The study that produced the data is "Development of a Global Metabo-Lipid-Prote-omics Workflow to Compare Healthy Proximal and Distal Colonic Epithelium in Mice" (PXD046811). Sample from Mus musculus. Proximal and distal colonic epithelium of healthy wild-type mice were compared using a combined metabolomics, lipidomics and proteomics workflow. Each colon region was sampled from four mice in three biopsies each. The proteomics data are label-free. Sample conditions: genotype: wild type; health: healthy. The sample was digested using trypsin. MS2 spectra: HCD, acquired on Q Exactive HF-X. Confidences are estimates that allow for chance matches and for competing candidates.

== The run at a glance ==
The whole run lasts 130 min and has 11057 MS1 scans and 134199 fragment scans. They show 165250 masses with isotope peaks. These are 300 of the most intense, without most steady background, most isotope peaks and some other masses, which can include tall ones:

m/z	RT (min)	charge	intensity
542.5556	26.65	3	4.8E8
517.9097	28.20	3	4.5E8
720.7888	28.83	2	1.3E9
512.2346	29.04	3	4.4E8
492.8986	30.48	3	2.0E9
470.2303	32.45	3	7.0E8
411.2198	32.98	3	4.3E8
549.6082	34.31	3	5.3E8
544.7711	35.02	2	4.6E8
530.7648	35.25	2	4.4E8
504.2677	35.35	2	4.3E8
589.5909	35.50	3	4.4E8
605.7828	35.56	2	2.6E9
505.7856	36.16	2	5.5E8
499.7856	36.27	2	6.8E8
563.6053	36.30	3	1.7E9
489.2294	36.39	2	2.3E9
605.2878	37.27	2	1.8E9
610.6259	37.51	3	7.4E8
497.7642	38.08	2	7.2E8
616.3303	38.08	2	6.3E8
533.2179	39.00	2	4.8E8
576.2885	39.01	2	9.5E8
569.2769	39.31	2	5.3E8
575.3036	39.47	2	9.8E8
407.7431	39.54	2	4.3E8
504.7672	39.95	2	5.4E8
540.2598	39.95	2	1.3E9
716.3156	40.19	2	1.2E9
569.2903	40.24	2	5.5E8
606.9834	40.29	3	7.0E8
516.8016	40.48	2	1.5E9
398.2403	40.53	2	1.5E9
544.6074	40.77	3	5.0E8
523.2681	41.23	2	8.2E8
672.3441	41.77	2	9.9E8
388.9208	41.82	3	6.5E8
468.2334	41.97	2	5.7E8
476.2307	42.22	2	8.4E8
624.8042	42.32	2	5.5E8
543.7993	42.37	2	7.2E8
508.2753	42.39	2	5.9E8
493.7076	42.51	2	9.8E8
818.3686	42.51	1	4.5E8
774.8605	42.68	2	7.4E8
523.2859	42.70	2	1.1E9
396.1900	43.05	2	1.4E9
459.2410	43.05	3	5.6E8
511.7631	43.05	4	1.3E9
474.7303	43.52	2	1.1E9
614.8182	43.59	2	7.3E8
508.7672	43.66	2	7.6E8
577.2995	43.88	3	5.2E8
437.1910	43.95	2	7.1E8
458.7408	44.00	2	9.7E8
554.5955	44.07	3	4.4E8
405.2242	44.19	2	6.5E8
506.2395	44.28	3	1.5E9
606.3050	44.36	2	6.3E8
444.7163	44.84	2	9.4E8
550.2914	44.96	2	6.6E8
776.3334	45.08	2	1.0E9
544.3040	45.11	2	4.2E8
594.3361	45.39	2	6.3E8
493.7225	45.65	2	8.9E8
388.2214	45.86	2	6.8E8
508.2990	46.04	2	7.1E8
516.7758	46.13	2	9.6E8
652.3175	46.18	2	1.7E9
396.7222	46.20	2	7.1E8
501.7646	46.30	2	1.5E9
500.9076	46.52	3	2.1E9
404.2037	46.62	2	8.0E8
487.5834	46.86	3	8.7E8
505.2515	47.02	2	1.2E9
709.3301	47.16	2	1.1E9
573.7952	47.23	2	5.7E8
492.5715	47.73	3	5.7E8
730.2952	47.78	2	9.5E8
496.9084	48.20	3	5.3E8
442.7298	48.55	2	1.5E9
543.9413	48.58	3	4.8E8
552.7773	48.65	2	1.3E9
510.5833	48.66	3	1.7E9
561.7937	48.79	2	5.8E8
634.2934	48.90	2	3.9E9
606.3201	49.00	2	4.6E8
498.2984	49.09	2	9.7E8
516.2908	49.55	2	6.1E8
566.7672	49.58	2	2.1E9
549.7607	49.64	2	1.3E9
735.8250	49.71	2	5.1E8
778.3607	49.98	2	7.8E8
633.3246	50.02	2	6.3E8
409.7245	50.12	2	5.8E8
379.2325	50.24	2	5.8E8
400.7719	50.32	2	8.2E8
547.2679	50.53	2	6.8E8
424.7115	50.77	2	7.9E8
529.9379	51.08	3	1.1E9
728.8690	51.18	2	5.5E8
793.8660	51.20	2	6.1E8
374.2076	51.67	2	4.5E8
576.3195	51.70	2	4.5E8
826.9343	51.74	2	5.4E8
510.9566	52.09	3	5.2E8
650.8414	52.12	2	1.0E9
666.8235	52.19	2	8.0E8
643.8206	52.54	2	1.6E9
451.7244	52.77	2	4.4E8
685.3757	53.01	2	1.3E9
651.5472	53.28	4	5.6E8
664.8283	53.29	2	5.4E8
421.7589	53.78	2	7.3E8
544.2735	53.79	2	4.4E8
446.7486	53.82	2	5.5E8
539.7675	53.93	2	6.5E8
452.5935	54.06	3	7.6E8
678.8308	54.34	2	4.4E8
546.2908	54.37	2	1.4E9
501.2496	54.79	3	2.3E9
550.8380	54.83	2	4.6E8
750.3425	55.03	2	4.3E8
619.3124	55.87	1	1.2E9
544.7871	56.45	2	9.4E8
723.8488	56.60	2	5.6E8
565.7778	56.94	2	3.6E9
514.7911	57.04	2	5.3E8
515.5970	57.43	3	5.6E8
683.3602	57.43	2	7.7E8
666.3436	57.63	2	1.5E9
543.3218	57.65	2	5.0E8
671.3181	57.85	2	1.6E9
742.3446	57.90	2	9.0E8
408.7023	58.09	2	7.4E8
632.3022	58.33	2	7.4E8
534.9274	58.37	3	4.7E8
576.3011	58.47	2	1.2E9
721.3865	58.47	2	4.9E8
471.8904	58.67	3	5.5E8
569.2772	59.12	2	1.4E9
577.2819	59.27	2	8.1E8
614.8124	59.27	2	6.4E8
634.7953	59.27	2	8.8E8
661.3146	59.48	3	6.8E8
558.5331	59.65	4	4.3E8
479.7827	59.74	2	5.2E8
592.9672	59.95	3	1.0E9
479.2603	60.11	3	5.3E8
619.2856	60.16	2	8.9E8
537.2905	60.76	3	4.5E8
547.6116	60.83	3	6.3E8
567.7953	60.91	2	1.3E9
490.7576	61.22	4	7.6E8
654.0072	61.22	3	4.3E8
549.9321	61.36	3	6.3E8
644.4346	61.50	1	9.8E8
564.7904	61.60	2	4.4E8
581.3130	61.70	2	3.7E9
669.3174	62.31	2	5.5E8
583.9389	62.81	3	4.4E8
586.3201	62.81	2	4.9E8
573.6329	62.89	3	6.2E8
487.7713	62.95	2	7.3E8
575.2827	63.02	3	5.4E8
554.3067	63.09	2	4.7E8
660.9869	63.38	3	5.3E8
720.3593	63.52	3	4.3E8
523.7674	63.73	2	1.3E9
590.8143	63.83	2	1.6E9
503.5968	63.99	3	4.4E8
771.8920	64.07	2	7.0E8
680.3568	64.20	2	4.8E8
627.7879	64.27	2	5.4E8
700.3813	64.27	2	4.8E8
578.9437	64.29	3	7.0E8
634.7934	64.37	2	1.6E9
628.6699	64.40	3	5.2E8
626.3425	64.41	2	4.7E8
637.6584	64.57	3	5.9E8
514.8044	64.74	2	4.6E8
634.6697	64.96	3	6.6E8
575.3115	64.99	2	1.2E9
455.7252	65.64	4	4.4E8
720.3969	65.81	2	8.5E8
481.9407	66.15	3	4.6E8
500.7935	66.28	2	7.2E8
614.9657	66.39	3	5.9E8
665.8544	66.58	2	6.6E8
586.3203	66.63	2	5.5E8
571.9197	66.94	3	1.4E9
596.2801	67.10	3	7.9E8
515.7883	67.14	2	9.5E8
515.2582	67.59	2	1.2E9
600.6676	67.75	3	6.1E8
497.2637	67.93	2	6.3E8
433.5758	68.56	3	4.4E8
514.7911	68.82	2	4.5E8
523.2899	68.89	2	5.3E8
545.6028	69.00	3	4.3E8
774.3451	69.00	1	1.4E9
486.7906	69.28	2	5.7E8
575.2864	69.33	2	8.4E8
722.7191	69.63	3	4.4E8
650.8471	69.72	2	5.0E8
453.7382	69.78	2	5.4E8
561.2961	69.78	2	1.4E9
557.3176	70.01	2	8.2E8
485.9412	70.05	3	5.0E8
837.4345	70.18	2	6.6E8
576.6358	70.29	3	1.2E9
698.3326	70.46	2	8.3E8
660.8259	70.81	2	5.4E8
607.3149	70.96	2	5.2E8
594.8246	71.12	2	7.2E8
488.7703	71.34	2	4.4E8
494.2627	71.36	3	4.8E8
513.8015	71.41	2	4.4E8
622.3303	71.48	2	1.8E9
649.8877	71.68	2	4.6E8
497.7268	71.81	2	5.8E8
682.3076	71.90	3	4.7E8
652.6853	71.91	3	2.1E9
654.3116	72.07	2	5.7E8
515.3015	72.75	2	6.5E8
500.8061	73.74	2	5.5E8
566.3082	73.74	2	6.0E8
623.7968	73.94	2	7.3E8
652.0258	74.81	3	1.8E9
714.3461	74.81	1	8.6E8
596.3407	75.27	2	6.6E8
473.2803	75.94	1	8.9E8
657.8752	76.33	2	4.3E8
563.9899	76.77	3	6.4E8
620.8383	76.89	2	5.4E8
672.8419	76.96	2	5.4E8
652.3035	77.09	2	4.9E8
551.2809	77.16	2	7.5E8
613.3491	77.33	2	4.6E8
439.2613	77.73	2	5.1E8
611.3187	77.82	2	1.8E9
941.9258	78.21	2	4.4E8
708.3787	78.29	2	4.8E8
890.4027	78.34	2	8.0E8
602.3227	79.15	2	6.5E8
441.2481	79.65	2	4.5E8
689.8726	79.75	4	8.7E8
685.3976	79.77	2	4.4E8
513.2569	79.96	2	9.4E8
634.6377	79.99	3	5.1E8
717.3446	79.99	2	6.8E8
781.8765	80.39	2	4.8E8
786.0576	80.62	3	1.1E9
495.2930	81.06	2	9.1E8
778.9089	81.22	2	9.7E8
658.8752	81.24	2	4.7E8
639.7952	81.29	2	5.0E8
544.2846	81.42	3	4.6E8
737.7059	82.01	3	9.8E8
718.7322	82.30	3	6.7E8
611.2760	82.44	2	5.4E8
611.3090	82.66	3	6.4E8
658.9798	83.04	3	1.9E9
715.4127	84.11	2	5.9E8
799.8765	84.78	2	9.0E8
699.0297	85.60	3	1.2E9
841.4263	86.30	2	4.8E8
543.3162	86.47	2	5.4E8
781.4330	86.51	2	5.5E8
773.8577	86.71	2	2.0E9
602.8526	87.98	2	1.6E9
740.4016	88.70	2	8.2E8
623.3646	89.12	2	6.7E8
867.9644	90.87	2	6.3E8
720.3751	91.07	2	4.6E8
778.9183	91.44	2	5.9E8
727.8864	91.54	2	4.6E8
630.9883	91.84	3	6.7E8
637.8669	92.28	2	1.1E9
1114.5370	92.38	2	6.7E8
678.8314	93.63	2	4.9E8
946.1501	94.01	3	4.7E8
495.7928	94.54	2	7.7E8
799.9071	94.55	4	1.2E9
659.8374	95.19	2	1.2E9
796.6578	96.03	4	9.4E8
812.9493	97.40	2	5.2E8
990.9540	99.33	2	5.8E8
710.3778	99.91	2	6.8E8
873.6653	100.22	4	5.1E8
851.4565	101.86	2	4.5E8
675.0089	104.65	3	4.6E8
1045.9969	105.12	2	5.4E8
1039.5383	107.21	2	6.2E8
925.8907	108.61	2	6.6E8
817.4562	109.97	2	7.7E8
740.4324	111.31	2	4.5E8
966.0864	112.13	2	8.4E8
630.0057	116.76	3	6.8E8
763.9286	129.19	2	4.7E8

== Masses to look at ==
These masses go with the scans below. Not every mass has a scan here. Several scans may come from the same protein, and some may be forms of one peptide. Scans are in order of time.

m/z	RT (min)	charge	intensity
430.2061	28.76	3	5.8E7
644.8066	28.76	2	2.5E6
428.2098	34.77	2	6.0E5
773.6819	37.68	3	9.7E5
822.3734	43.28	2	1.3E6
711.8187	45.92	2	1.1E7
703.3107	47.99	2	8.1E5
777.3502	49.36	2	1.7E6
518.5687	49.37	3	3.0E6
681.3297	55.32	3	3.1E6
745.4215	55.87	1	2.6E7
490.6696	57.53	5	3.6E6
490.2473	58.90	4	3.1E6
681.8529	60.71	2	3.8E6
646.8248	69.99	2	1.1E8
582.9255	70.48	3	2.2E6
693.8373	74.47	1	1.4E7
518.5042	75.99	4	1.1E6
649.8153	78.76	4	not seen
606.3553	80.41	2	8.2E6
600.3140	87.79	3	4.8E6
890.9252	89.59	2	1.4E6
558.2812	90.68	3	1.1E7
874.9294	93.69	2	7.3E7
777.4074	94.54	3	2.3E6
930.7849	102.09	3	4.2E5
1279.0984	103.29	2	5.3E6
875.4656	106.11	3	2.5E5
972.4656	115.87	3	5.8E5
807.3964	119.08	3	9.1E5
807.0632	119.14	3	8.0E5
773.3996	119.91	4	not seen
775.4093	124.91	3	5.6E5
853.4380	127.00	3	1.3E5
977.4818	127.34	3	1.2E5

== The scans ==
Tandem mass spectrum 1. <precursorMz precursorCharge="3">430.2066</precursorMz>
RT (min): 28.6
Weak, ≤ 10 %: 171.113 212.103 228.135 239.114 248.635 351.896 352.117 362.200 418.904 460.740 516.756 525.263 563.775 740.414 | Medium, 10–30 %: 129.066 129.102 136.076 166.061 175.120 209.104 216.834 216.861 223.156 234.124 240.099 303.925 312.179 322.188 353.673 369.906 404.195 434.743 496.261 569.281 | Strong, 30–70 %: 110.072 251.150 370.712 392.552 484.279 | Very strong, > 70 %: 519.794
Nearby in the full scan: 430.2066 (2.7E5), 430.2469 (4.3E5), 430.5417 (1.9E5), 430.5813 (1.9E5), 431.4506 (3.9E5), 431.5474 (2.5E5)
Marked peaks: 175.12 (y1+), 312.18 (y2+), 569.28 (y4+), 353.67 (y5++), 404.20 (y6++), 460.74 (y7++), 525.26 (y8++), 240.10 (b2+), 352.12 (b3-NH3+), 212.10 (a2+), 110.07 (imm(H))
Ranked matches:
1) (pyro)-QQELTHQEHR 0.99
Protein: Vinculin (Vcl, Q64727)

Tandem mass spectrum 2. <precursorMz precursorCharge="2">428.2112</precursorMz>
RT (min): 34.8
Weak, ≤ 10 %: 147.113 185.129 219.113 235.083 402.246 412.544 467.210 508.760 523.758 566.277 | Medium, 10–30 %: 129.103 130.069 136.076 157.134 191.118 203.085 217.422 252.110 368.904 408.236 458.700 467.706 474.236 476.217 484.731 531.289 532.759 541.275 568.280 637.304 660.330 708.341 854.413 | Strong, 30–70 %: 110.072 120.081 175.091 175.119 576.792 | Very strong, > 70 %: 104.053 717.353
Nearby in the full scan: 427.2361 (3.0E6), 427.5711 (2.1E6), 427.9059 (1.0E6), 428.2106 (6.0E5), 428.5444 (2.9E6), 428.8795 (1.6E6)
Marked peaks: 175.12 (y1+), 637.30 (y5+), 708.34 (y6+), 219.11 (b2+), 191.12 (a2+), 120.08 (imm(F)), 136.08 (imm(Y))
Ranked matches:
1) FAYNGQR 0.99
Protein: 7-methylguanosine phosphate-specific 5'-nucleotidase (Nt5c3b, Q3UFY7)
Likely interfering peptide: MALNHGEEQVR [z=3] - 203.09 (b2+), 402.25 (y3+), 531.29 (y4+), 660.33 (y5+), 717.35 (y6+), 854.41 (y7+)

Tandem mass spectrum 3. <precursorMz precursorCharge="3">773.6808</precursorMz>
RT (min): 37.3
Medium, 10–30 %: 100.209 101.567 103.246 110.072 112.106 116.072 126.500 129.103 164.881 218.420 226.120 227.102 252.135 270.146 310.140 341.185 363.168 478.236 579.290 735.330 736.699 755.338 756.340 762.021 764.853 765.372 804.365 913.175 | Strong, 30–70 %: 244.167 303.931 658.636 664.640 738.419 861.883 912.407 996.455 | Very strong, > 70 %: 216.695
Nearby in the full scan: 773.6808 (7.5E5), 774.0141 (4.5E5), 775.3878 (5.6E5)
Marked peaks: 244.17 (y2+), 738.42 (y7+), 804.37 (y16++), 861.88 (y17++), 912.41 (y18++), 996.46 (y20++), 664.64 (y20+++), 227.10 (b2+), 129.10 (y1-H2O+), 310.14 (b3-H2O+), 478.24 (b5-H2O+), 252.14 (int. TPA-H2O), 270.15 (int. TPA), 110.07 (imm(H))
Ranked matches:
1) EPTPATN(deam)GC(cam)TGDANGHPQAPTPK 0.80
2) EPTPATNGC(cam)TGDAN(deam)GHPQAPTPK 0.05
Same sequence; the site is what is uncertain.
Protein: Inositol-3-phosphate synthase 1 (Isyna1, Q9JHU9)

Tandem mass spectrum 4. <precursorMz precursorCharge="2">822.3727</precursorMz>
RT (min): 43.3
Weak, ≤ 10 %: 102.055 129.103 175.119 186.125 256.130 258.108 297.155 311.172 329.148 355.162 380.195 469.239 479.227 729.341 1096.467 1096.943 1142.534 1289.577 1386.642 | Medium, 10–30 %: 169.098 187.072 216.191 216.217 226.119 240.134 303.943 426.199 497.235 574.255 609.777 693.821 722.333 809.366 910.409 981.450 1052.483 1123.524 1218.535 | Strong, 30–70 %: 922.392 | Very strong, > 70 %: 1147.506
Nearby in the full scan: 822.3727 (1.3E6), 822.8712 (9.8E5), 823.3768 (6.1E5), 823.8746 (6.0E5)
Marked peaks: 175.12 (y1+), 922.39 (y8+), 1147.51 (y10+), 574.26 (y10++), 1218.54 (y11+), 609.78 (y11++), 1289.58 (y12+), 1386.64 (y13+), 693.82 (y13++), 729.34 (y14++), 187.07 (b2+), 258.11 (b3+), 355.16 (b4+), 426.20 (b5+), 497.24 (b6+), 479.23 (b6-H2O+), 469.24 (a6+), 169.10 (int. AP), 226.12 (int. PQ), 240.13 (int. APA), 297.16 (int. APQ), 311.17 (int. APAA), 102.06 (imm(E))
Ranked matches:
1) GEAPAAPQPSMSSEER 0.90
Protein: Glycogenin-1 (Gyg1, Q9R062)

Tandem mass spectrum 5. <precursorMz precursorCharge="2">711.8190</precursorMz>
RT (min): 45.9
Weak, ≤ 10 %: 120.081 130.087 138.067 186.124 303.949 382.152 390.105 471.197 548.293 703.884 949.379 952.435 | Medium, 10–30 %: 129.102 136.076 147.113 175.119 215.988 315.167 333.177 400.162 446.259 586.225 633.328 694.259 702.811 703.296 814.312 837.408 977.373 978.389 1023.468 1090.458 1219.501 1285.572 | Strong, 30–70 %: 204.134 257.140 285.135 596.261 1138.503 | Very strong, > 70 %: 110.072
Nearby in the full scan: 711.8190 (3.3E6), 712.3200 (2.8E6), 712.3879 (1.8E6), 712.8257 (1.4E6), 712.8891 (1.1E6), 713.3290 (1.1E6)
Marked peaks: 147.11 (y1+), 204.13 (y2+), 333.18 (y3+), 446.26 (y4+), 837.41 (y8+), 952.44 (y9+), 1023.47 (y10+), 1138.50 (y11+), 1285.57 (y12+), 285.14 (b2+), 400.16 (b3+), 471.20 (b4+), 586.23 (b5+), 814.31 (b8+), 977.37 (b9+), 1090.46 (b10+), 1219.50 (b11+), 129.10 (y1-H2O+), 130.09 (y1-NH3+), 186.12 (y2-H2O+), 315.17 (y3-H2O+), 382.15 (b3-H2O+), 257.14 (a2+), 949.38 (a9+), 702.81 (parent-H2O++), 703.30 (parent-NH3++), 110.07 (imm(H)), 120.08 (imm(F)), 136.08 (imm(Y))
Ranked matches:
1) HFDADGNGYIEGK 0.99
Protein: Calretinin (Calb2, Q08331)

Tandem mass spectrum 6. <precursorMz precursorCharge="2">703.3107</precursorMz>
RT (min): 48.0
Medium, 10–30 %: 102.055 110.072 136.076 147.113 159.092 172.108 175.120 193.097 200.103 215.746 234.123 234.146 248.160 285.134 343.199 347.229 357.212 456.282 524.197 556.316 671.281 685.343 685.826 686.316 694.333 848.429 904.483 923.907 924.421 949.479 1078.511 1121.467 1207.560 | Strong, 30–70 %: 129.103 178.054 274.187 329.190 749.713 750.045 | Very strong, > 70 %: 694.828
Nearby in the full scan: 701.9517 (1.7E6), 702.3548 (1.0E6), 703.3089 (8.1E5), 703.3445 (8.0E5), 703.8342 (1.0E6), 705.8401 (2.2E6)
Marked peaks: none
Ranked matches: unknown

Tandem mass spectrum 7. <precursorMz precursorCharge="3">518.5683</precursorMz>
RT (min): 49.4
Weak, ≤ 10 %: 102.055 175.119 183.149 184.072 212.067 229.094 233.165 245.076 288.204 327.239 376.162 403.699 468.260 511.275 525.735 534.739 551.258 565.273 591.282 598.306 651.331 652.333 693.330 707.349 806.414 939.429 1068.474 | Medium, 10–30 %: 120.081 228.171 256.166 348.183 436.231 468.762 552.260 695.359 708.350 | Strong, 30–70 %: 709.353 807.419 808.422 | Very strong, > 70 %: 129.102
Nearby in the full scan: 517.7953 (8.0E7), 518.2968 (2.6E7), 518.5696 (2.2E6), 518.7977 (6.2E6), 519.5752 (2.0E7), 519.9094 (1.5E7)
Marked peaks: 175.12 (y1+), 436.23 (y3+), 565.27 (y4+), 693.33 (y5+), 102.06 (a1+), 120.08 (imm(F))
Ranked matches:
1) EKDEMVEQEFNR 0.90
Protein: Lysine-specific histone demethylase 1A (Kdm1a, Q6ZQ88)

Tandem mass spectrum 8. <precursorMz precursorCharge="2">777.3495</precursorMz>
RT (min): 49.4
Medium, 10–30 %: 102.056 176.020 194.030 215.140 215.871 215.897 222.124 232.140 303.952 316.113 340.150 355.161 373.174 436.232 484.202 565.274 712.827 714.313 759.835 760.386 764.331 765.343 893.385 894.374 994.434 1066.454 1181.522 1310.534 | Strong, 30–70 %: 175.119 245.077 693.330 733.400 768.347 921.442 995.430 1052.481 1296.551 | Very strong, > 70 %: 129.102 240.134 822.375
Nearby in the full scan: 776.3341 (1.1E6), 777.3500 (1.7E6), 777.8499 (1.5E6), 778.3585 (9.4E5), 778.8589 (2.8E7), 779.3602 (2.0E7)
The same neutral mass as scan 7, at another charge and at about the same time. The peaks in common include scan 7's y1+, y3+, y4+ and y5+.
Marked peaks: 175.12 (y1+), 436.23 (y3+), 565.27 (y4+), 693.33 (y5+), 822.38 (y6+), 921.44 (y7+), 1052.48 (y8+), 1181.52 (y9+), 1296.55 (y10+), 712.83 (y11++), 373.17 (b3+), 240.13 (b2-H2O+), 355.16 (b3-H2O+), 484.20 (b4-H2O+), 714.31 (b6-H2O+), 102.06 (a1+), 768.35 (parent-H2O++), 245.08 (int. DE)
Ranked matches:
1) EKDEMVEQEFNR 0.99
Protein: Lysine-specific histone demethylase 1A (Kdm1a, Q6ZQ88)

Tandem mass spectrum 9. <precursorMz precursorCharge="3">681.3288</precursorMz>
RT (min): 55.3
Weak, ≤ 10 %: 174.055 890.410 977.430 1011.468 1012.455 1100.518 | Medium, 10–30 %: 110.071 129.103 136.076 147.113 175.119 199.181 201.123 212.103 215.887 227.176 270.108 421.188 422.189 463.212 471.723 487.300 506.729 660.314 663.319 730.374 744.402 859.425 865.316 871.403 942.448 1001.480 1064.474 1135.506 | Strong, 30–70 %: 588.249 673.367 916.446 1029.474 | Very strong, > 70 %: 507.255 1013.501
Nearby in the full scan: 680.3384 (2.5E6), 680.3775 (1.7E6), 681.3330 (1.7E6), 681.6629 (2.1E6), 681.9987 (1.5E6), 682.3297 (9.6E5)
Marked peaks: 175.12 (y1+), 487.30 (y4+), 673.37 (y6+), 744.40 (y7+), 859.43 (y8+), 916.45 (y9+), 1013.50 (y10+), 507.26 (y10++), 1100.52 (y11+), 660.31 (b5+), 871.40 (b7+), 942.45 (b8+), 471.72 (b8++), 1029.47 (b9+), 463.21 (b8-NH3++), 1011.47 (b9-H2O+), 1012.46 (b9-NH3+), 506.73 (b9-NH3++), 1001.48 (a9+), 212.10 (int. PN), 270.11 (int. PGD)
Ranked matches:
1) GW(diox)LRDPNASPGDAGEQAIR 0.80
2) something unlisted 0.20
Protein: Vinculin (Vcl, Q64727), if the peptide is right

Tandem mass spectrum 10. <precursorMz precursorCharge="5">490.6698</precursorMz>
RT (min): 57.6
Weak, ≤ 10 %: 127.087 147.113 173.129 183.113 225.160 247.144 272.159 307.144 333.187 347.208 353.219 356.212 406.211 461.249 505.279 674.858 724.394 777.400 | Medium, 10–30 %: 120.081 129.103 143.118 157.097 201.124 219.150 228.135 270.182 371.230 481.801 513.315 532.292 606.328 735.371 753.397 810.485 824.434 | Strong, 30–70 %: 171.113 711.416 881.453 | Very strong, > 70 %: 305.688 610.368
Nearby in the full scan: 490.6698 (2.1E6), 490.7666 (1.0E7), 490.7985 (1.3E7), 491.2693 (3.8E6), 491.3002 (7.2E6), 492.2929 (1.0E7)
Marked peaks: 147.11 (y1+), 532.29 (y4+), 674.86 (b13++), 724.39 (b14++), 129.10 (y1-H2O+)
Ranked matches:
1) MERPGPGIKPGEVVATSPLPC(cam)KK via the M+1 peak 0.60
2) something unlisted 0.40
Protein: Inositol-3-phosphate synthase 1 (Isyna1, Q9JHU9), if the peptide is right

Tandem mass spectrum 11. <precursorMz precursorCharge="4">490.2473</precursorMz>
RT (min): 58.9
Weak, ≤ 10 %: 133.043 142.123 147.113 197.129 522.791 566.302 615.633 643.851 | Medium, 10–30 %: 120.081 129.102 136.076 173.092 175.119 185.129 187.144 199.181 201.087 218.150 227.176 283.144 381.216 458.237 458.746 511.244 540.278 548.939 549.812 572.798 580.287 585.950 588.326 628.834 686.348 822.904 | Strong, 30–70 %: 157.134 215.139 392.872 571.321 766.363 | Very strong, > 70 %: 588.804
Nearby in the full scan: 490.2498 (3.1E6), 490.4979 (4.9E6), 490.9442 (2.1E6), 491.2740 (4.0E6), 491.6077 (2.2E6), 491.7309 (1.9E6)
Marked peaks: 175.12 (y1+), 458.75 (y7++), 522.79 (y8++), 571.32 (y9++), 381.22 (y9+++), 628.83 (y10++), 686.35 (y11++), 766.36 (y12++), 511.24 (y12+++), 822.90 (y13++), 548.94 (y13+++), 615.63 (y15+++), 185.13 (b2+), 157.13 (a2+), 133.04 (imm(C(cam)))
Ranked matches:
1) IAELC(cam)DDPKERDDILR 0.99
Protein: Vinculin (Vcl, Q64727)

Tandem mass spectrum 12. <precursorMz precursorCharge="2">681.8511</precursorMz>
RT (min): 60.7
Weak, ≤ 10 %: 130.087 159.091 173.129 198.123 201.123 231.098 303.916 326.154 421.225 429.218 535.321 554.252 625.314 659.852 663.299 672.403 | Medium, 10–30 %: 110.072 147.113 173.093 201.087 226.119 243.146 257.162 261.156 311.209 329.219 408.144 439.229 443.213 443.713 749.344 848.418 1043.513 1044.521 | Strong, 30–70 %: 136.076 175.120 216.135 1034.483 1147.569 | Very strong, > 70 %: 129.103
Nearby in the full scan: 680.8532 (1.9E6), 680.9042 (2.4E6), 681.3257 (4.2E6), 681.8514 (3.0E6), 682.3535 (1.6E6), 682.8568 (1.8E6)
Marked peaks: 147.11 (y1+), 261.16 (y2+), 749.34 (y6+), 848.42 (y7+), 1034.48 (y9+), 1147.57 (y10+), 216.14 (b2+), 329.22 (b3+), 129.10 (y1-H2O+), 130.09 (y1-NH3+), 243.15 (y2-H2O+), 198.12 (b2-H2O+), 311.21 (b3-H2O+)
Ranked matches:
1) SKLGEVMEEVNK 0.99
Protein: Shootin-1 (Shtn1, Q8K2Q9)

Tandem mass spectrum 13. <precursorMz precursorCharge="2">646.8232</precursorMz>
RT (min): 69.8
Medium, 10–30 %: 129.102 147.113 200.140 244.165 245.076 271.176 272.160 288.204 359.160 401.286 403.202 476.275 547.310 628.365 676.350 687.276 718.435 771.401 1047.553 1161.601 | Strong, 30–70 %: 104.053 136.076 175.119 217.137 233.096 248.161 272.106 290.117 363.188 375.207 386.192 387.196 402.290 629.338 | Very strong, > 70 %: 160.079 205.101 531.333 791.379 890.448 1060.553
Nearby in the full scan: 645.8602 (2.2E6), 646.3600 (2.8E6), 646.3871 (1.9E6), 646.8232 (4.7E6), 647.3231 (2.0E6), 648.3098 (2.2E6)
Marked peaks: 147.11 (y1+), 248.16 (y2+), 363.19 (y3+), 476.28 (y4+), 547.31 (y5+), 676.35 (y6+), 791.38 (y7+), 890.45 (y8+), 1060.55 (y10+), 1161.60 (y11+), 233.10 (b2+), 290.12 (b3+), 403.20 (b4+), 129.10 (y1-H2O+), 272.11 (b3-H2O+), 205.10 (a2+), 375.21 (a4+), 245.08 (int. DE), 272.16 (int. TGL), 104.05 (imm(M))
Ranked matches:
1) MTGLVDEAIDTK 0.99
Protein: Vinculin (Vcl, Q64727)

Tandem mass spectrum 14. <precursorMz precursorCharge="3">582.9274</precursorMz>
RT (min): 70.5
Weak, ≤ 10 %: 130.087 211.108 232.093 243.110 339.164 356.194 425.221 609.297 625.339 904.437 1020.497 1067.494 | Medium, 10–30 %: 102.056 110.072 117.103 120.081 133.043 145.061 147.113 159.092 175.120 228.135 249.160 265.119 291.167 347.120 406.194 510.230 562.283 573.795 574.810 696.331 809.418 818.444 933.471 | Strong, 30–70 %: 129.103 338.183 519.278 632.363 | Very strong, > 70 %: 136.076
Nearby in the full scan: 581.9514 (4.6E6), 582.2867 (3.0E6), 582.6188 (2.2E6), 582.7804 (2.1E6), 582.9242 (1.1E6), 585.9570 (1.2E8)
Marked peaks: 147.11 (y1+), 425.22 (y3+), 562.28 (y4+), 338.18 (y5++), 904.44 (y7+), 1067.49 (y8+), 228.14 (b2+), 129.10 (y1-H2O+), 130.09 (y1-NH3+), 211.11 (b2-NH3+), 339.16 (b3-H2O+), 102.06 (imm(E)), 110.07 (imm(H)), 120.08 (imm(F)), 133.04 (imm(C(cam))), 136.08 (imm(Y))
Ranked matches:
1) VQEYC(cam)YDNIHFMK 0.99
Protein: eIF5-mimic protein 1 (Bzw2, Q91VK1)

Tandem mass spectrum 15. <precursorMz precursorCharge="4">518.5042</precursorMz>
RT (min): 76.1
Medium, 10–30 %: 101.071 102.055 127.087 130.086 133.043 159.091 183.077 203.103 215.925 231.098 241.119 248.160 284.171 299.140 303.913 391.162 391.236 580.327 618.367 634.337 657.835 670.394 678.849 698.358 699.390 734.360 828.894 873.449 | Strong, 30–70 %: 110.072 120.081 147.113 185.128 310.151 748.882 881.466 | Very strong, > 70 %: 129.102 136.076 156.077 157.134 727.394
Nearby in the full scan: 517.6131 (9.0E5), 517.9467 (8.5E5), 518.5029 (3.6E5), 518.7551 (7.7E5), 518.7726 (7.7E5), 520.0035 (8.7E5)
Marked peaks: 147.11 (y1+), 284.17 (y2+), 698.36 (y5+), 634.34 (y10++), 748.88 (y13++), 828.89 (y14++), 185.13 (b2+), 129.10 (y1-H2O+), 130.09 (y1-NH3+), 157.13 (a2+), 101.07 (imm(Q)), 102.06 (imm(E)), 110.07 (imm(H)), 133.04 (imm(C(cam))), 159.09 (imm(W))
Ranked matches:
1) ALETC(cam)GGDLKQAEDWLHK 0.90
Protein: Elongation factor Ts, mitochondrial (Tsfm, Q9CZR8)

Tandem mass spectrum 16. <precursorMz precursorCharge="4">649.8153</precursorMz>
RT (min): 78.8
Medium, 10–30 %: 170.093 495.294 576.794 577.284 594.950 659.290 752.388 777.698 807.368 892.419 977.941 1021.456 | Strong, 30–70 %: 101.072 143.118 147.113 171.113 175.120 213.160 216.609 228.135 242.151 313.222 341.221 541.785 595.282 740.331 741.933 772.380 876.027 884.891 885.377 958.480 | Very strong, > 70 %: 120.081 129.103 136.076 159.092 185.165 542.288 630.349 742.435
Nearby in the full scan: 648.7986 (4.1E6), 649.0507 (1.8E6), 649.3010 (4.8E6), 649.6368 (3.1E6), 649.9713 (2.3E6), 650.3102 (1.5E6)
Marked peaks: 175.12 (y1+), 576.79 (y10++), 884.89 (y15++), 977.94 (y16++), 1021.46 (y17++), 213.16 (b2+), 341.22 (b3+), 185.17 (a2+), 313.22 (a3+), 101.07 (imm(Q)), 159.09 (imm(W))
Ranked matches:
1) VLQLTSWDEDAWASKDTEAM(ox)KR 0.90
Protein: Vinculin (Vcl, Q64727)

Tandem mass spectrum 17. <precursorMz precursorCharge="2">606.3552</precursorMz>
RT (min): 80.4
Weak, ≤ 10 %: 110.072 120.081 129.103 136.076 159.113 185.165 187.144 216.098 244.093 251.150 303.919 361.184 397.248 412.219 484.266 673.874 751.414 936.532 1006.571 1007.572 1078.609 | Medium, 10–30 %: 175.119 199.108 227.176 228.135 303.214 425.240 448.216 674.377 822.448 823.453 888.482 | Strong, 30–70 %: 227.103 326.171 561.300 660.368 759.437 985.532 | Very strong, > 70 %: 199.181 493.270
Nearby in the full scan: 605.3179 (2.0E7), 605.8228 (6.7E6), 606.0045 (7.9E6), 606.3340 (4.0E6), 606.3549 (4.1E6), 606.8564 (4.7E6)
Marked peaks: 175.12 (y1+), 361.18 (y3+), 448.22 (y4+), 561.30 (y5+), 660.37 (y6+), 759.44 (y7+), 888.48 (y8+), 985.53 (y9+), 493.27 (y9++), 227.18 (b2+), 484.27 (y9-H2O++), 199.18 (a2+), 199.11 (int. PE-CO), 227.10 (int. PE), 326.17 (int. PEV), 425.24 (int. PEVV)
Ranked matches:
1) LIPEVVLSGER 0.99
Protein: Integrin alpha-7 (Itga7, Q61738)

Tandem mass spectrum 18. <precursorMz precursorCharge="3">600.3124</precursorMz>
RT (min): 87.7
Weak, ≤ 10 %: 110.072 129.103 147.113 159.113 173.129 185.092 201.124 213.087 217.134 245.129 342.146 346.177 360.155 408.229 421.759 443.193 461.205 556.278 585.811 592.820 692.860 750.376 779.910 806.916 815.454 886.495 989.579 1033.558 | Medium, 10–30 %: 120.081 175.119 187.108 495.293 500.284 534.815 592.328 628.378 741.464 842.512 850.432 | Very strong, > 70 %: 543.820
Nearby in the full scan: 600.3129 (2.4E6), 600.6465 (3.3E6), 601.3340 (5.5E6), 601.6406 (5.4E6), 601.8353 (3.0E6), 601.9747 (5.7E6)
Marked peaks: none
Ranked matches: none found

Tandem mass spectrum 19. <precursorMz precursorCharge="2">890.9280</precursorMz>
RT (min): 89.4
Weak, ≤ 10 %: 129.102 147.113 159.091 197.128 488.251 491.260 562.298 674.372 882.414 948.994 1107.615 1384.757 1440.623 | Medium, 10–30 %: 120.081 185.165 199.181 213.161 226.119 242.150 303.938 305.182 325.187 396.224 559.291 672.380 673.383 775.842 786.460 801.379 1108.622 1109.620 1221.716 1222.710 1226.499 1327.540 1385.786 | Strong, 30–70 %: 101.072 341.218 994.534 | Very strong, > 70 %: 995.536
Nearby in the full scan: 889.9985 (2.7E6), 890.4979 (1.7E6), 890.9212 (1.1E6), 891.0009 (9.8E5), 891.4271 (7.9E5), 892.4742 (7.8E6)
Marked peaks: 147.11 (y1+), 305.18 (y3+), 491.26 (y4+), 562.30 (y5+), 1226.50 (y10+), 1327.54 (y11+), 1440.62 (y12+), 213.16 (b2+), 341.22 (b3+), 129.10 (y1-H2O+), 775.84 (y13-H2O++), 185.17 (a2+), 882.41 (parent-NH3++), 101.07 (imm(Q)), 159.09 (imm(W))
Ranked matches:
1) VLQLTSW(diox)DEDAWASK 0.75
2) something unlisted 0.25
Protein: Vinculin (Vcl, Q64727), if the peptide is right

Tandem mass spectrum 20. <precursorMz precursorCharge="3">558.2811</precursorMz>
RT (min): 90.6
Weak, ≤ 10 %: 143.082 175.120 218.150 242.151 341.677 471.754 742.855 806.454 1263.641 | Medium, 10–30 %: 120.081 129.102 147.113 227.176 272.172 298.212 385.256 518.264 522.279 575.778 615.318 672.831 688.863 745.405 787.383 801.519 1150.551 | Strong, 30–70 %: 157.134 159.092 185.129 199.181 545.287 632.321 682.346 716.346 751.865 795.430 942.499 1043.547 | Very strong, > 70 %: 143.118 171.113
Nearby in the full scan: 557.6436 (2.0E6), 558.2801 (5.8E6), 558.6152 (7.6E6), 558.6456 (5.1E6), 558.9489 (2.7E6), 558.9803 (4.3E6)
Marked peaks: 175.12 (y1+), 272.17 (y2+), 385.26 (y3+), 545.29 (y4+), 682.35 (y5+), 341.68 (y5++), 795.43 (y6+), 942.50 (y7+), 471.75 (y7++), 1043.55 (y8+), 522.28 (y8++), 615.32 (y9++), 672.83 (y10++), 716.35 (y11++), 751.87 (y12++), 787.38 (y13++), 171.11 (b2+), 242.15 (b3+), 742.86 (y12-H2O++), 143.12 (a2+), 143.08 (int. AA), 120.08 (imm(F)), 159.09 (imm(W))
Ranked matches:
1) VAASDWTFLHC(cam)LPR 0.99
Protein: Ornithine transcarbamylase, mitochondrial (Otc, P11725)
Likely interfering peptide: AILILDNDGDRLFAK [z=3] - 147.11 (y1+), 185.13 (b2+), 218.15 (y2+), 298.21 (b3+), 806.45 (y7+), 1150.55 (y10+), 1263.64 (y11+)

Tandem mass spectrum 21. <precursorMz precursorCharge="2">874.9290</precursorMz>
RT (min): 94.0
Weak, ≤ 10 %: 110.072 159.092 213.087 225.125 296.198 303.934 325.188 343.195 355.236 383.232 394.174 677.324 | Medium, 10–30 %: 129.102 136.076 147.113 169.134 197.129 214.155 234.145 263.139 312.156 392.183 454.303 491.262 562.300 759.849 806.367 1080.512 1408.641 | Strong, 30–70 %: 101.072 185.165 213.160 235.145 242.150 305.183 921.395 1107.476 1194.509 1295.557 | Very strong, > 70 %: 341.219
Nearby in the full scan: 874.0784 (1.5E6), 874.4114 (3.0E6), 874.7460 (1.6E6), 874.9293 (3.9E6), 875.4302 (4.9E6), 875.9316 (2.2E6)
Marked peaks: 147.11 (y1+), 234.15 (y2+), 305.18 (y3+), 491.26 (y4+), 562.30 (y5+), 677.32 (y6+), 806.37 (y7+), 921.40 (y8+), 1107.48 (y9+), 1194.51 (y10+), 1295.56 (y11+), 1408.64 (y12+), 213.16 (b2+), 341.22 (b3+), 454.30 (b4+), 129.10 (y1-H2O+), 759.85 (y13-H2O++), 185.17 (a2+), 214.16 (int. LQ-CO), 242.15 (int. LQ), 355.24 (int. LQL), 101.07 (imm(Q)), 159.09 (imm(W))
Ranked matches:
1) VLQLTSWDEDAWASK 0.99
Protein: Vinculin (Vcl, Q64727)

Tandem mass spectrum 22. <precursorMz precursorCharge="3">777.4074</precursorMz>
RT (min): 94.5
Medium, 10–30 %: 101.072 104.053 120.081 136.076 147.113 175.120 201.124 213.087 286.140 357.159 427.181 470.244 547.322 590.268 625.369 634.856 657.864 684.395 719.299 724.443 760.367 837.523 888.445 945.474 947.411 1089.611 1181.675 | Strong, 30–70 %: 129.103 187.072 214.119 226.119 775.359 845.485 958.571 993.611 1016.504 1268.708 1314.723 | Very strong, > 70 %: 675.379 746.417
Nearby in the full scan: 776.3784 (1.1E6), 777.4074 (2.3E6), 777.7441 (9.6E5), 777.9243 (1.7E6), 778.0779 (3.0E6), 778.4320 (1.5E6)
Marked peaks: 175.12 (y1+), 547.32 (y5+), 675.38 (y7+), 746.42 (y8+), 845.49 (y9+), 958.57 (y10+), 1089.61 (y11+), 1314.72 (y13+), 657.86 (y13++), 775.36 (b7+), 888.45 (b8+), 1016.50 (b9+), 201.12 (int. SI), 226.12 (int. QP), 357.16 (int. PQM), 470.24 (int. PQML), 101.07 (imm(Q)), 104.05 (imm(M))
Ranked matches:
1) C(cam)KVAMANIQPQMLVAGATSIAR 0.98
Protein: Vinculin (Vcl, Q64727)

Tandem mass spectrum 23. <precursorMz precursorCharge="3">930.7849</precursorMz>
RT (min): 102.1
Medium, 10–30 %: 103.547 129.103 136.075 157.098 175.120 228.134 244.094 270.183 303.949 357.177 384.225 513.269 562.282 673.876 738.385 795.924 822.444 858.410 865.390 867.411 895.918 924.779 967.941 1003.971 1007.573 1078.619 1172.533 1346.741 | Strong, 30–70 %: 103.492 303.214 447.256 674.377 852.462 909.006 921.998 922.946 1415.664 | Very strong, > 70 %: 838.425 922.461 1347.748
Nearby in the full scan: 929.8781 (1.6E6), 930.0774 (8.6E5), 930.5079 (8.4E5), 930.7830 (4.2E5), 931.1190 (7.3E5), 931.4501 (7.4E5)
Marked peaks: 175.12 (y1+), 922.46 (y16++), 1003.97 (y17++), 228.13 (y4-NH3++), 924.78 (parent-H2O+++), 136.08 (imm(Y))
Ranked matches:
1) QEELGGAVYVYMNQGGHWADISPLR 0.60
2) something unlisted 0.40
Protein: Integrin alpha-7 (Itga7, Q61738), if the peptide is right

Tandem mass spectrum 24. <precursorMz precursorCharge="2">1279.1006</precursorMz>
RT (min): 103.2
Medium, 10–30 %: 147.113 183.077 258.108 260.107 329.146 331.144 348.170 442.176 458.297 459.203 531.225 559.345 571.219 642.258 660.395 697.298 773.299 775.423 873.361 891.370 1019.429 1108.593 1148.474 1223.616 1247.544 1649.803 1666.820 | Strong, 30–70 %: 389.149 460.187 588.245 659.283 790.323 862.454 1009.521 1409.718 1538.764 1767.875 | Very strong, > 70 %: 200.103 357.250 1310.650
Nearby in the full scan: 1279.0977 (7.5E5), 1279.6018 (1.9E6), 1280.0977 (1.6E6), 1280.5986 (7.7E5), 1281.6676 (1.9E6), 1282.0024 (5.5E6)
Marked peaks: 147.11 (y1+), 357.25 (y3+), 458.30 (y4+), 559.35 (y5+), 660.40 (y6+), 775.42 (y7+), 862.45 (y8+), 1009.52 (y9+), 1108.59 (y10+), 1223.62 (y11+), 1310.65 (y12+), 1409.72 (y13+), 1538.76 (y14+), 1666.82 (y15+), 1767.88 (y16+), 200.10 (b2+), 331.14 (b3+), 459.20 (b4+), 588.25 (b5+), 659.28 (b6+), 790.32 (b7+), 891.37 (b8+), 1019.43 (b9+), 1148.47 (b10+), 1247.54 (b11+), 1649.80 (y15-NH3+), 183.08 (b2-NH3+), 442.18 (b4-NH3+), 571.22 (b5-NH3+), 642.26 (b6-NH3+), 773.30 (b7-NH3+), 873.36 (b8-H2O+), 258.11 (int. QE), 260.11 (int. QM), 329.15 (int. QEA), 389.15 (int. MQE), 460.19 (int. MQEA)
Ranked matches:
1) AQMQEAMTQEVSDVFSDTTTPIK 0.99
Protein: Vinculin (Vcl, Q64727)

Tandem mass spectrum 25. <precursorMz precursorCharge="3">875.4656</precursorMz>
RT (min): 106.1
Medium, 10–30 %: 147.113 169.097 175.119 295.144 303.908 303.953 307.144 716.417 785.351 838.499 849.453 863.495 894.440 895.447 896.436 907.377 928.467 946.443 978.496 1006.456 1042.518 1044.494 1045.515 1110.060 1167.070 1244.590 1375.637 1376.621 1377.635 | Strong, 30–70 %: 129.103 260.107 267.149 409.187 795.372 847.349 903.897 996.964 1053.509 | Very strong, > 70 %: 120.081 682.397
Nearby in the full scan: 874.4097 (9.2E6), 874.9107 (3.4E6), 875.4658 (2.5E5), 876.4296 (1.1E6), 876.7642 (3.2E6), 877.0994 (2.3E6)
Marked peaks: 175.12 (y1+), 716.42 (y6+), 863.50 (y7+), 978.50 (y8+), 928.47 (y15++), 120.08 (imm(F))
Ranked matches:
1) LKDEGLLPNKYFEVDFPMIVTR 0.60
2) something unlisted 0.40
Protein: Leucine carboxyl methyltransferase 1 (Lcmt1, A2RTH5), if the peptide is right

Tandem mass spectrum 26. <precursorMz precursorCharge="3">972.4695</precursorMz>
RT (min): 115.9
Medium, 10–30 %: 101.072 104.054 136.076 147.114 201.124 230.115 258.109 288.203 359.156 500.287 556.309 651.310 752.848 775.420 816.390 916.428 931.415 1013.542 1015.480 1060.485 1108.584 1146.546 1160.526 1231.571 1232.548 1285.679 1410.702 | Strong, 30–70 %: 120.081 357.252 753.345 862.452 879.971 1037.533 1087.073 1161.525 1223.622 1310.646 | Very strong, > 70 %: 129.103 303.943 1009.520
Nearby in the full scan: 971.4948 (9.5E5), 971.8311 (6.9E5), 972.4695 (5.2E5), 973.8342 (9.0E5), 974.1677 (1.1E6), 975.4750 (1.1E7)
Marked peaks: 147.11 (y1+), 357.25 (y3+), 775.42 (y7+), 862.45 (y8+), 1009.52 (y9+), 1108.58 (y10+), 1223.62 (y11+), 1310.65 (y12+), 556.31 (b5+), 1015.48 (b9+), 1146.55 (b10+), 752.85 (b13++), 129.10 (y1-H2O+), 201.12 (a2+), 359.16 (int. TQE), 101.07 (imm(Q)), 104.05 (imm(M)), 120.08 (imm(F)), 753.35 (b13++ M+1)
Ranked matches:
1) DLKAQMQEAMTQEVSDVFSDTTTPIK via the M+2 peak 0.90
Protein: Vinculin (Vcl, Q64727)

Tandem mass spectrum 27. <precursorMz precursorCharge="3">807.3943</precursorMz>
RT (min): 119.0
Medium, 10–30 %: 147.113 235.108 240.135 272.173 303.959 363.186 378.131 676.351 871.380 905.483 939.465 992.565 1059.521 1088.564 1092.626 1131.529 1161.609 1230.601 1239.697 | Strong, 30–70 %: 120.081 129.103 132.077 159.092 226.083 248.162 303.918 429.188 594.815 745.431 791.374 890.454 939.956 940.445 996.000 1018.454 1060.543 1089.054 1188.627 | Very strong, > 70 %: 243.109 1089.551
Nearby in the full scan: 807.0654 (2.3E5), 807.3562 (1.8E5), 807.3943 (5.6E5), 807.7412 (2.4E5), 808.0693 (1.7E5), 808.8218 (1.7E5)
Compared with scan 13, this peptide measures about 1127.53 Da heavier. Shared peaks include scan 13's y1+, y2+, y3+, y6+, y7+, y8+, y10+ and y11+.
Marked peaks: 147.11 (y1+), 248.16 (y2+), 363.19 (y3+), 676.35 (y6+), 791.37 (y7+), 890.45 (y8+), 1060.54 (y10+), 1161.61 (y11+), 939.96 (y17++), 1089.55 (y19++), 243.11 (b2+), 429.19 (b3+), 871.38 (b7+), 129.10 (y1-H2O+), 226.08 (b2-NH3+), 159.09 (imm(W))
Ranked matches:
1) NQWIDN(deam)VEKMTGLVDEAIDTK 0.65
2) NQWIDNVEKMTGLVDEAIDTK via the M+1 peak 0.25
The 1 Da shift has two readings: isotope or deamidation.
Protein: Vinculin (Vcl, Q64727)

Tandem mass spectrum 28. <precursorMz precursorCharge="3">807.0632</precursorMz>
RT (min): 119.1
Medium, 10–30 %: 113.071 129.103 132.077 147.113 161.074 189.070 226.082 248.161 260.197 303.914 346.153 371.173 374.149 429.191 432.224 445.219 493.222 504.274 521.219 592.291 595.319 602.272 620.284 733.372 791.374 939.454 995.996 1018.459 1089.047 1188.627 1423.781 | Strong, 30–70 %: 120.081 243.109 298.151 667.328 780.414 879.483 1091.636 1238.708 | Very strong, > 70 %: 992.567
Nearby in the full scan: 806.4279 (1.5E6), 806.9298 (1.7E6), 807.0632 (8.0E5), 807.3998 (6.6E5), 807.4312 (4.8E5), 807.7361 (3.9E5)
Against scan 13, the neutral mass is about 1126.54 Da heavier. Shared peaks include that scan's y1+, y2+ and y7+.
Marked peaks: 147.11 (y1+), 248.16 (y2+), 791.37 (y7+), 939.45 (y17++), 996.00 (y18++), 1089.05 (y19++), 243.11 (b2+), 429.19 (b3+), 129.10 (y1-H2O+), 226.08 (b2-NH3+)
Ranked matches:
1) NQWIDNVEKMTGLVDEAIDTK 0.90
Protein: Vinculin (Vcl, Q64727)
Likely interfering peptide: GMGGAFVLVLYDEIK [z=2] - 189.07 (b2+), 260.20 (y2+), 374.15 (b5+), 521.22 (b6+), 620.28 (b7+), 667.33 (y5+), 733.37 (b8+), 780.41 (y6+), 879.48 (y7+), 992.57 (y8+), 1091.64 (y9+), 1238.71 (y10+), 1423.78 (y13+)

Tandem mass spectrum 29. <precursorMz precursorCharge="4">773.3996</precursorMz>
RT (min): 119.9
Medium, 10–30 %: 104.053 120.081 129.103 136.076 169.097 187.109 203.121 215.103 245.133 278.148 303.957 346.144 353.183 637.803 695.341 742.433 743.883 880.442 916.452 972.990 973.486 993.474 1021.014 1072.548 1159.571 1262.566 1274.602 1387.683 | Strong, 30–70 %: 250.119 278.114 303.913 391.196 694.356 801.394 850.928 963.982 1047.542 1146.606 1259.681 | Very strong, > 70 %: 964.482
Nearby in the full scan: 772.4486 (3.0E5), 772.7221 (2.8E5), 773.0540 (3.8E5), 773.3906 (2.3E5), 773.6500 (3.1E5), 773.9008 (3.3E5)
Marked peaks: 278.15 (y2+), 742.43 (y6+), 1072.55 (y10+), 1159.57 (y11+), 1274.60 (y12+), 637.80 (y12++), 1387.68 (y13+), 694.36 (y13++), 743.88 (y14++), 801.39 (y15++), 850.93 (y16++), 916.45 (y17++), 972.99 (y18++), 1047.54 (b9+), 1146.61 (b10+), 1259.68 (b11+), 129.10 (y1-H2O+), 963.98 (y18-H2O++), 964.48 (y18-NH3++), 187.11 (int. DV-CO), 215.10 (int. DV), 245.13 (int. IM), 346.14 (int. MVD), 104.05 (imm(M)), 120.08 (imm(F)), 973.49 (y18++ M+1)
Ranked matches:
1) KVLETVFDDVIMVDVLDSGDSAHLTLMK 0.90
Protein: Glycogenin-1 (Gyg1, Q9R062)

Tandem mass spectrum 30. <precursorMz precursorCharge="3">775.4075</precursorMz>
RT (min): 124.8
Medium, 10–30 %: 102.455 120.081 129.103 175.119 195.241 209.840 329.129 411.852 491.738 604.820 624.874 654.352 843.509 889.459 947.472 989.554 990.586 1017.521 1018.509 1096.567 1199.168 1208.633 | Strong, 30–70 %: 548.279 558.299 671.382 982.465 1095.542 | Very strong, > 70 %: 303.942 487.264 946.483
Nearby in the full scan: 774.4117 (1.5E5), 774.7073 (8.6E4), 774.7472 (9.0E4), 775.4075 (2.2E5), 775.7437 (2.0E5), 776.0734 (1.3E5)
Marked peaks: 175.12 (y1+), 487.26 (y5+), 558.30 (y6+), 671.38 (y7+), 889.46 (y9+), 946.48 (y10+), 1017.52 (y11+), 982.47 (b8+), 491.74 (b8++), 1095.54 (b9+), 548.28 (b9++), 1208.63 (b10+), 604.82 (b10++), 654.35 (b11++), 120.08 (imm(F))
Ranked matches:
1) RYADTLFDILVAGSMLAPGGTR 0.90
Protein: eIF5-mimic protein 1 (Bzw2, Q91VK1)

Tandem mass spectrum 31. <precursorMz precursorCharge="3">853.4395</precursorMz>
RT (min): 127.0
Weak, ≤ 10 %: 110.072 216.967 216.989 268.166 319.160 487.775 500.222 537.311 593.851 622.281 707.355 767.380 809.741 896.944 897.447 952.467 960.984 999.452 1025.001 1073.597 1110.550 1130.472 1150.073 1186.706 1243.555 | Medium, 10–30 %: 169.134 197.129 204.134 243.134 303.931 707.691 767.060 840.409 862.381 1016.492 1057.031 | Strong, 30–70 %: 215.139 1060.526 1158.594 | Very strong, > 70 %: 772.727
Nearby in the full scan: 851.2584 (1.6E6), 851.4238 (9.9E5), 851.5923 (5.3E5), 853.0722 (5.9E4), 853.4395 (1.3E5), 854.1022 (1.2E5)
Marked peaks: 204.13 (y2+), 319.16 (y3+), 862.38 (y8+), 999.45 (y9+), 500.22 (y9++), 1130.47 (y10+), 1243.56 (y11+), 622.28 (y11++), 840.41 (y15++), 896.94 (y16++), 960.98 (y17++), 1025.00 (y18++), 1060.53 (y19++), 1158.59 (y21++), 772.73 (y21+++), 243.13 (b2+), 952.47 (y17-NH3++), 1016.49 (y18-NH3++), 1150.07 (y21-NH3++), 215.14 (a2+), 169.13 (int. PV-CO), 197.13 (int. PV), 268.17 (int. PVA), 110.07 (imm(H)), 897.45 (y16++ M+1)
Ranked matches:
1) LEPVAQQISHLVIMHEEGEVDGK 0.99
Protein: Vinculin (Vcl, Q64727)

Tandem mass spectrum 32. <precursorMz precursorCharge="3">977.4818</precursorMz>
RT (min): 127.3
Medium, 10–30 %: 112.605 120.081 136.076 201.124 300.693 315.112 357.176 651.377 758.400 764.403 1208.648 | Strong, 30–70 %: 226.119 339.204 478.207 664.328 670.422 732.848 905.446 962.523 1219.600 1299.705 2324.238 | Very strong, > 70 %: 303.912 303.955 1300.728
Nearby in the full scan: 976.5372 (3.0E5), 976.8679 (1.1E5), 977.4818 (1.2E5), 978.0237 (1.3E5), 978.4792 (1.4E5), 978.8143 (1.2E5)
Marked peaks: 478.21 (y4+), 905.45 (y8+), 1219.60 (y11+), 758.40 (b7+), 732.85 (b13++), 120.08 (imm(F)), 136.08 (imm(Y))
Ranked matches:
1) TAMVELINKDYADFVNLSTNLVGMDR via the M+1 peak 0.45
2) TAMVELIN(deam)KDYADFVNLSTNLVGMDR 0.15
3) something unlisted 0.40
The 1 Da shift has two readings: isotope or deamidation.
Protein: Conserved oligomeric Golgi complex subunit 2 (Cog2, Q921L5), if the peptide is right

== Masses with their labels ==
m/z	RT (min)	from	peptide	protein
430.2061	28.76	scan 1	(pyro)-QQELTHQEHR	Vcl
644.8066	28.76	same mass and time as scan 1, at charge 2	(pyro)-QQELTHQEHR	Vcl
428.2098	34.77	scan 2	FAYNGQR	Nt5c3b
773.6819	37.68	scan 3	EPTPATN(deam)GC(cam)TGDANGHPQAPTPK (site uncertain)	Isyna1
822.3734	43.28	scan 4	GEAPAAPQPSMSSEER	Gyg1
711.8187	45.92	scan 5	HFDADGNGYIEGK	Calb2
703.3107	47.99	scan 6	unknown	-
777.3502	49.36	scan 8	EKDEMVEQEFNR	Kdm1a
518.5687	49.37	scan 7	EKDEMVEQEFNR	Kdm1a
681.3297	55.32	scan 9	GW(diox)LRDPNASPGDAGEQAIR (uncertain)	Vcl, if the peptide is right
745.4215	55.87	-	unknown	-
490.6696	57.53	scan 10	MERPGPGIKPGEVVATSPLPC(cam)KK via the M+1 peak (uncertain)	Isyna1, if the peptide is right
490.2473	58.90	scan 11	IAELC(cam)DDPKERDDILR	Vcl
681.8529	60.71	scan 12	SKLGEVMEEVNK	Shtn1
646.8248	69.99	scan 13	MTGLVDEAIDTK	Vcl
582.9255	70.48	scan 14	VQEYC(cam)YDNIHFMK	Bzw2
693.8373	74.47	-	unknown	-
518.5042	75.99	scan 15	ALETC(cam)GGDLKQAEDWLHK	Tsfm
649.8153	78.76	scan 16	VLQLTSWDEDAWASKDTEAM(ox)KR	Vcl
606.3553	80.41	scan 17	LIPEVVLSGER	Itga7
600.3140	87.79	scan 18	unknown	-
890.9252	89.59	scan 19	VLQLTSW(diox)DEDAWASK (uncertain)	Vcl, if the peptide is right
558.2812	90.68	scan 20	VAASDWTFLHC(cam)LPR	Otc
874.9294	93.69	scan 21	VLQLTSWDEDAWASK	Vcl
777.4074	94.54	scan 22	C(cam)KVAMANIQPQMLVAGATSIAR	Vcl
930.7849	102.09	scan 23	QEELGGAVYVYMNQGGHWADISPLR (uncertain)	Itga7, if the peptide is right
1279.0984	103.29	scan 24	AQMQEAMTQEVSDVFSDTTTPIK	Vcl
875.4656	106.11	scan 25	LKDEGLLPNKYFEVDFPMIVTR (uncertain)	Lcmt1, if the peptide is right
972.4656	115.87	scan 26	DLKAQMQEAMTQEVSDVFSDTTTPIK via the M+2 peak	Vcl
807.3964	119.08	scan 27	NQWIDN(deam)VEKMTGLVDEAIDTK (uncertain)	Vcl
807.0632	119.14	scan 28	NQWIDNVEKMTGLVDEAIDTK	Vcl
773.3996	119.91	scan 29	KVLETVFDDVIMVDVLDSGDSAHLTLMK	Gyg1
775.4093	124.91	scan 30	RYADTLFDILVAGSMLAPGGTR	Bzw2
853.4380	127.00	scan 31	LEPVAQQISHLVIMHEEGEVDGK	Vcl
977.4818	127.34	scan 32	TAMVELINKDYADFVNLSTNLVGMDR via the M+1 peak (only a guess)	Cog2, if the peptide is right

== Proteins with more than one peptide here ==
- Scans 1, 11, 13, 16, 21, 22, 24, 26, 27, 28 and 31: 10 peptides of Vinculin (Vcl, Q64727). These scans cover residues 13-35, 179-188, 247-268, 418-433, 582-607, 700-720 and 737-758 of its 1066 residues. Scans 9 and 19 may belong here too.
- Scans 4 and 29: 2 peptides of Glycogenin-1 (Gyg1, Q9R062). These scans cover residues 49-76 and 289-304 of its 333 residues.
- Scans 14 and 30: 2 peptides of eIF5-mimic protein 1 (Bzw2, Q91VK1). These scans cover residues 63-84 and 346-358 of its 419 residues.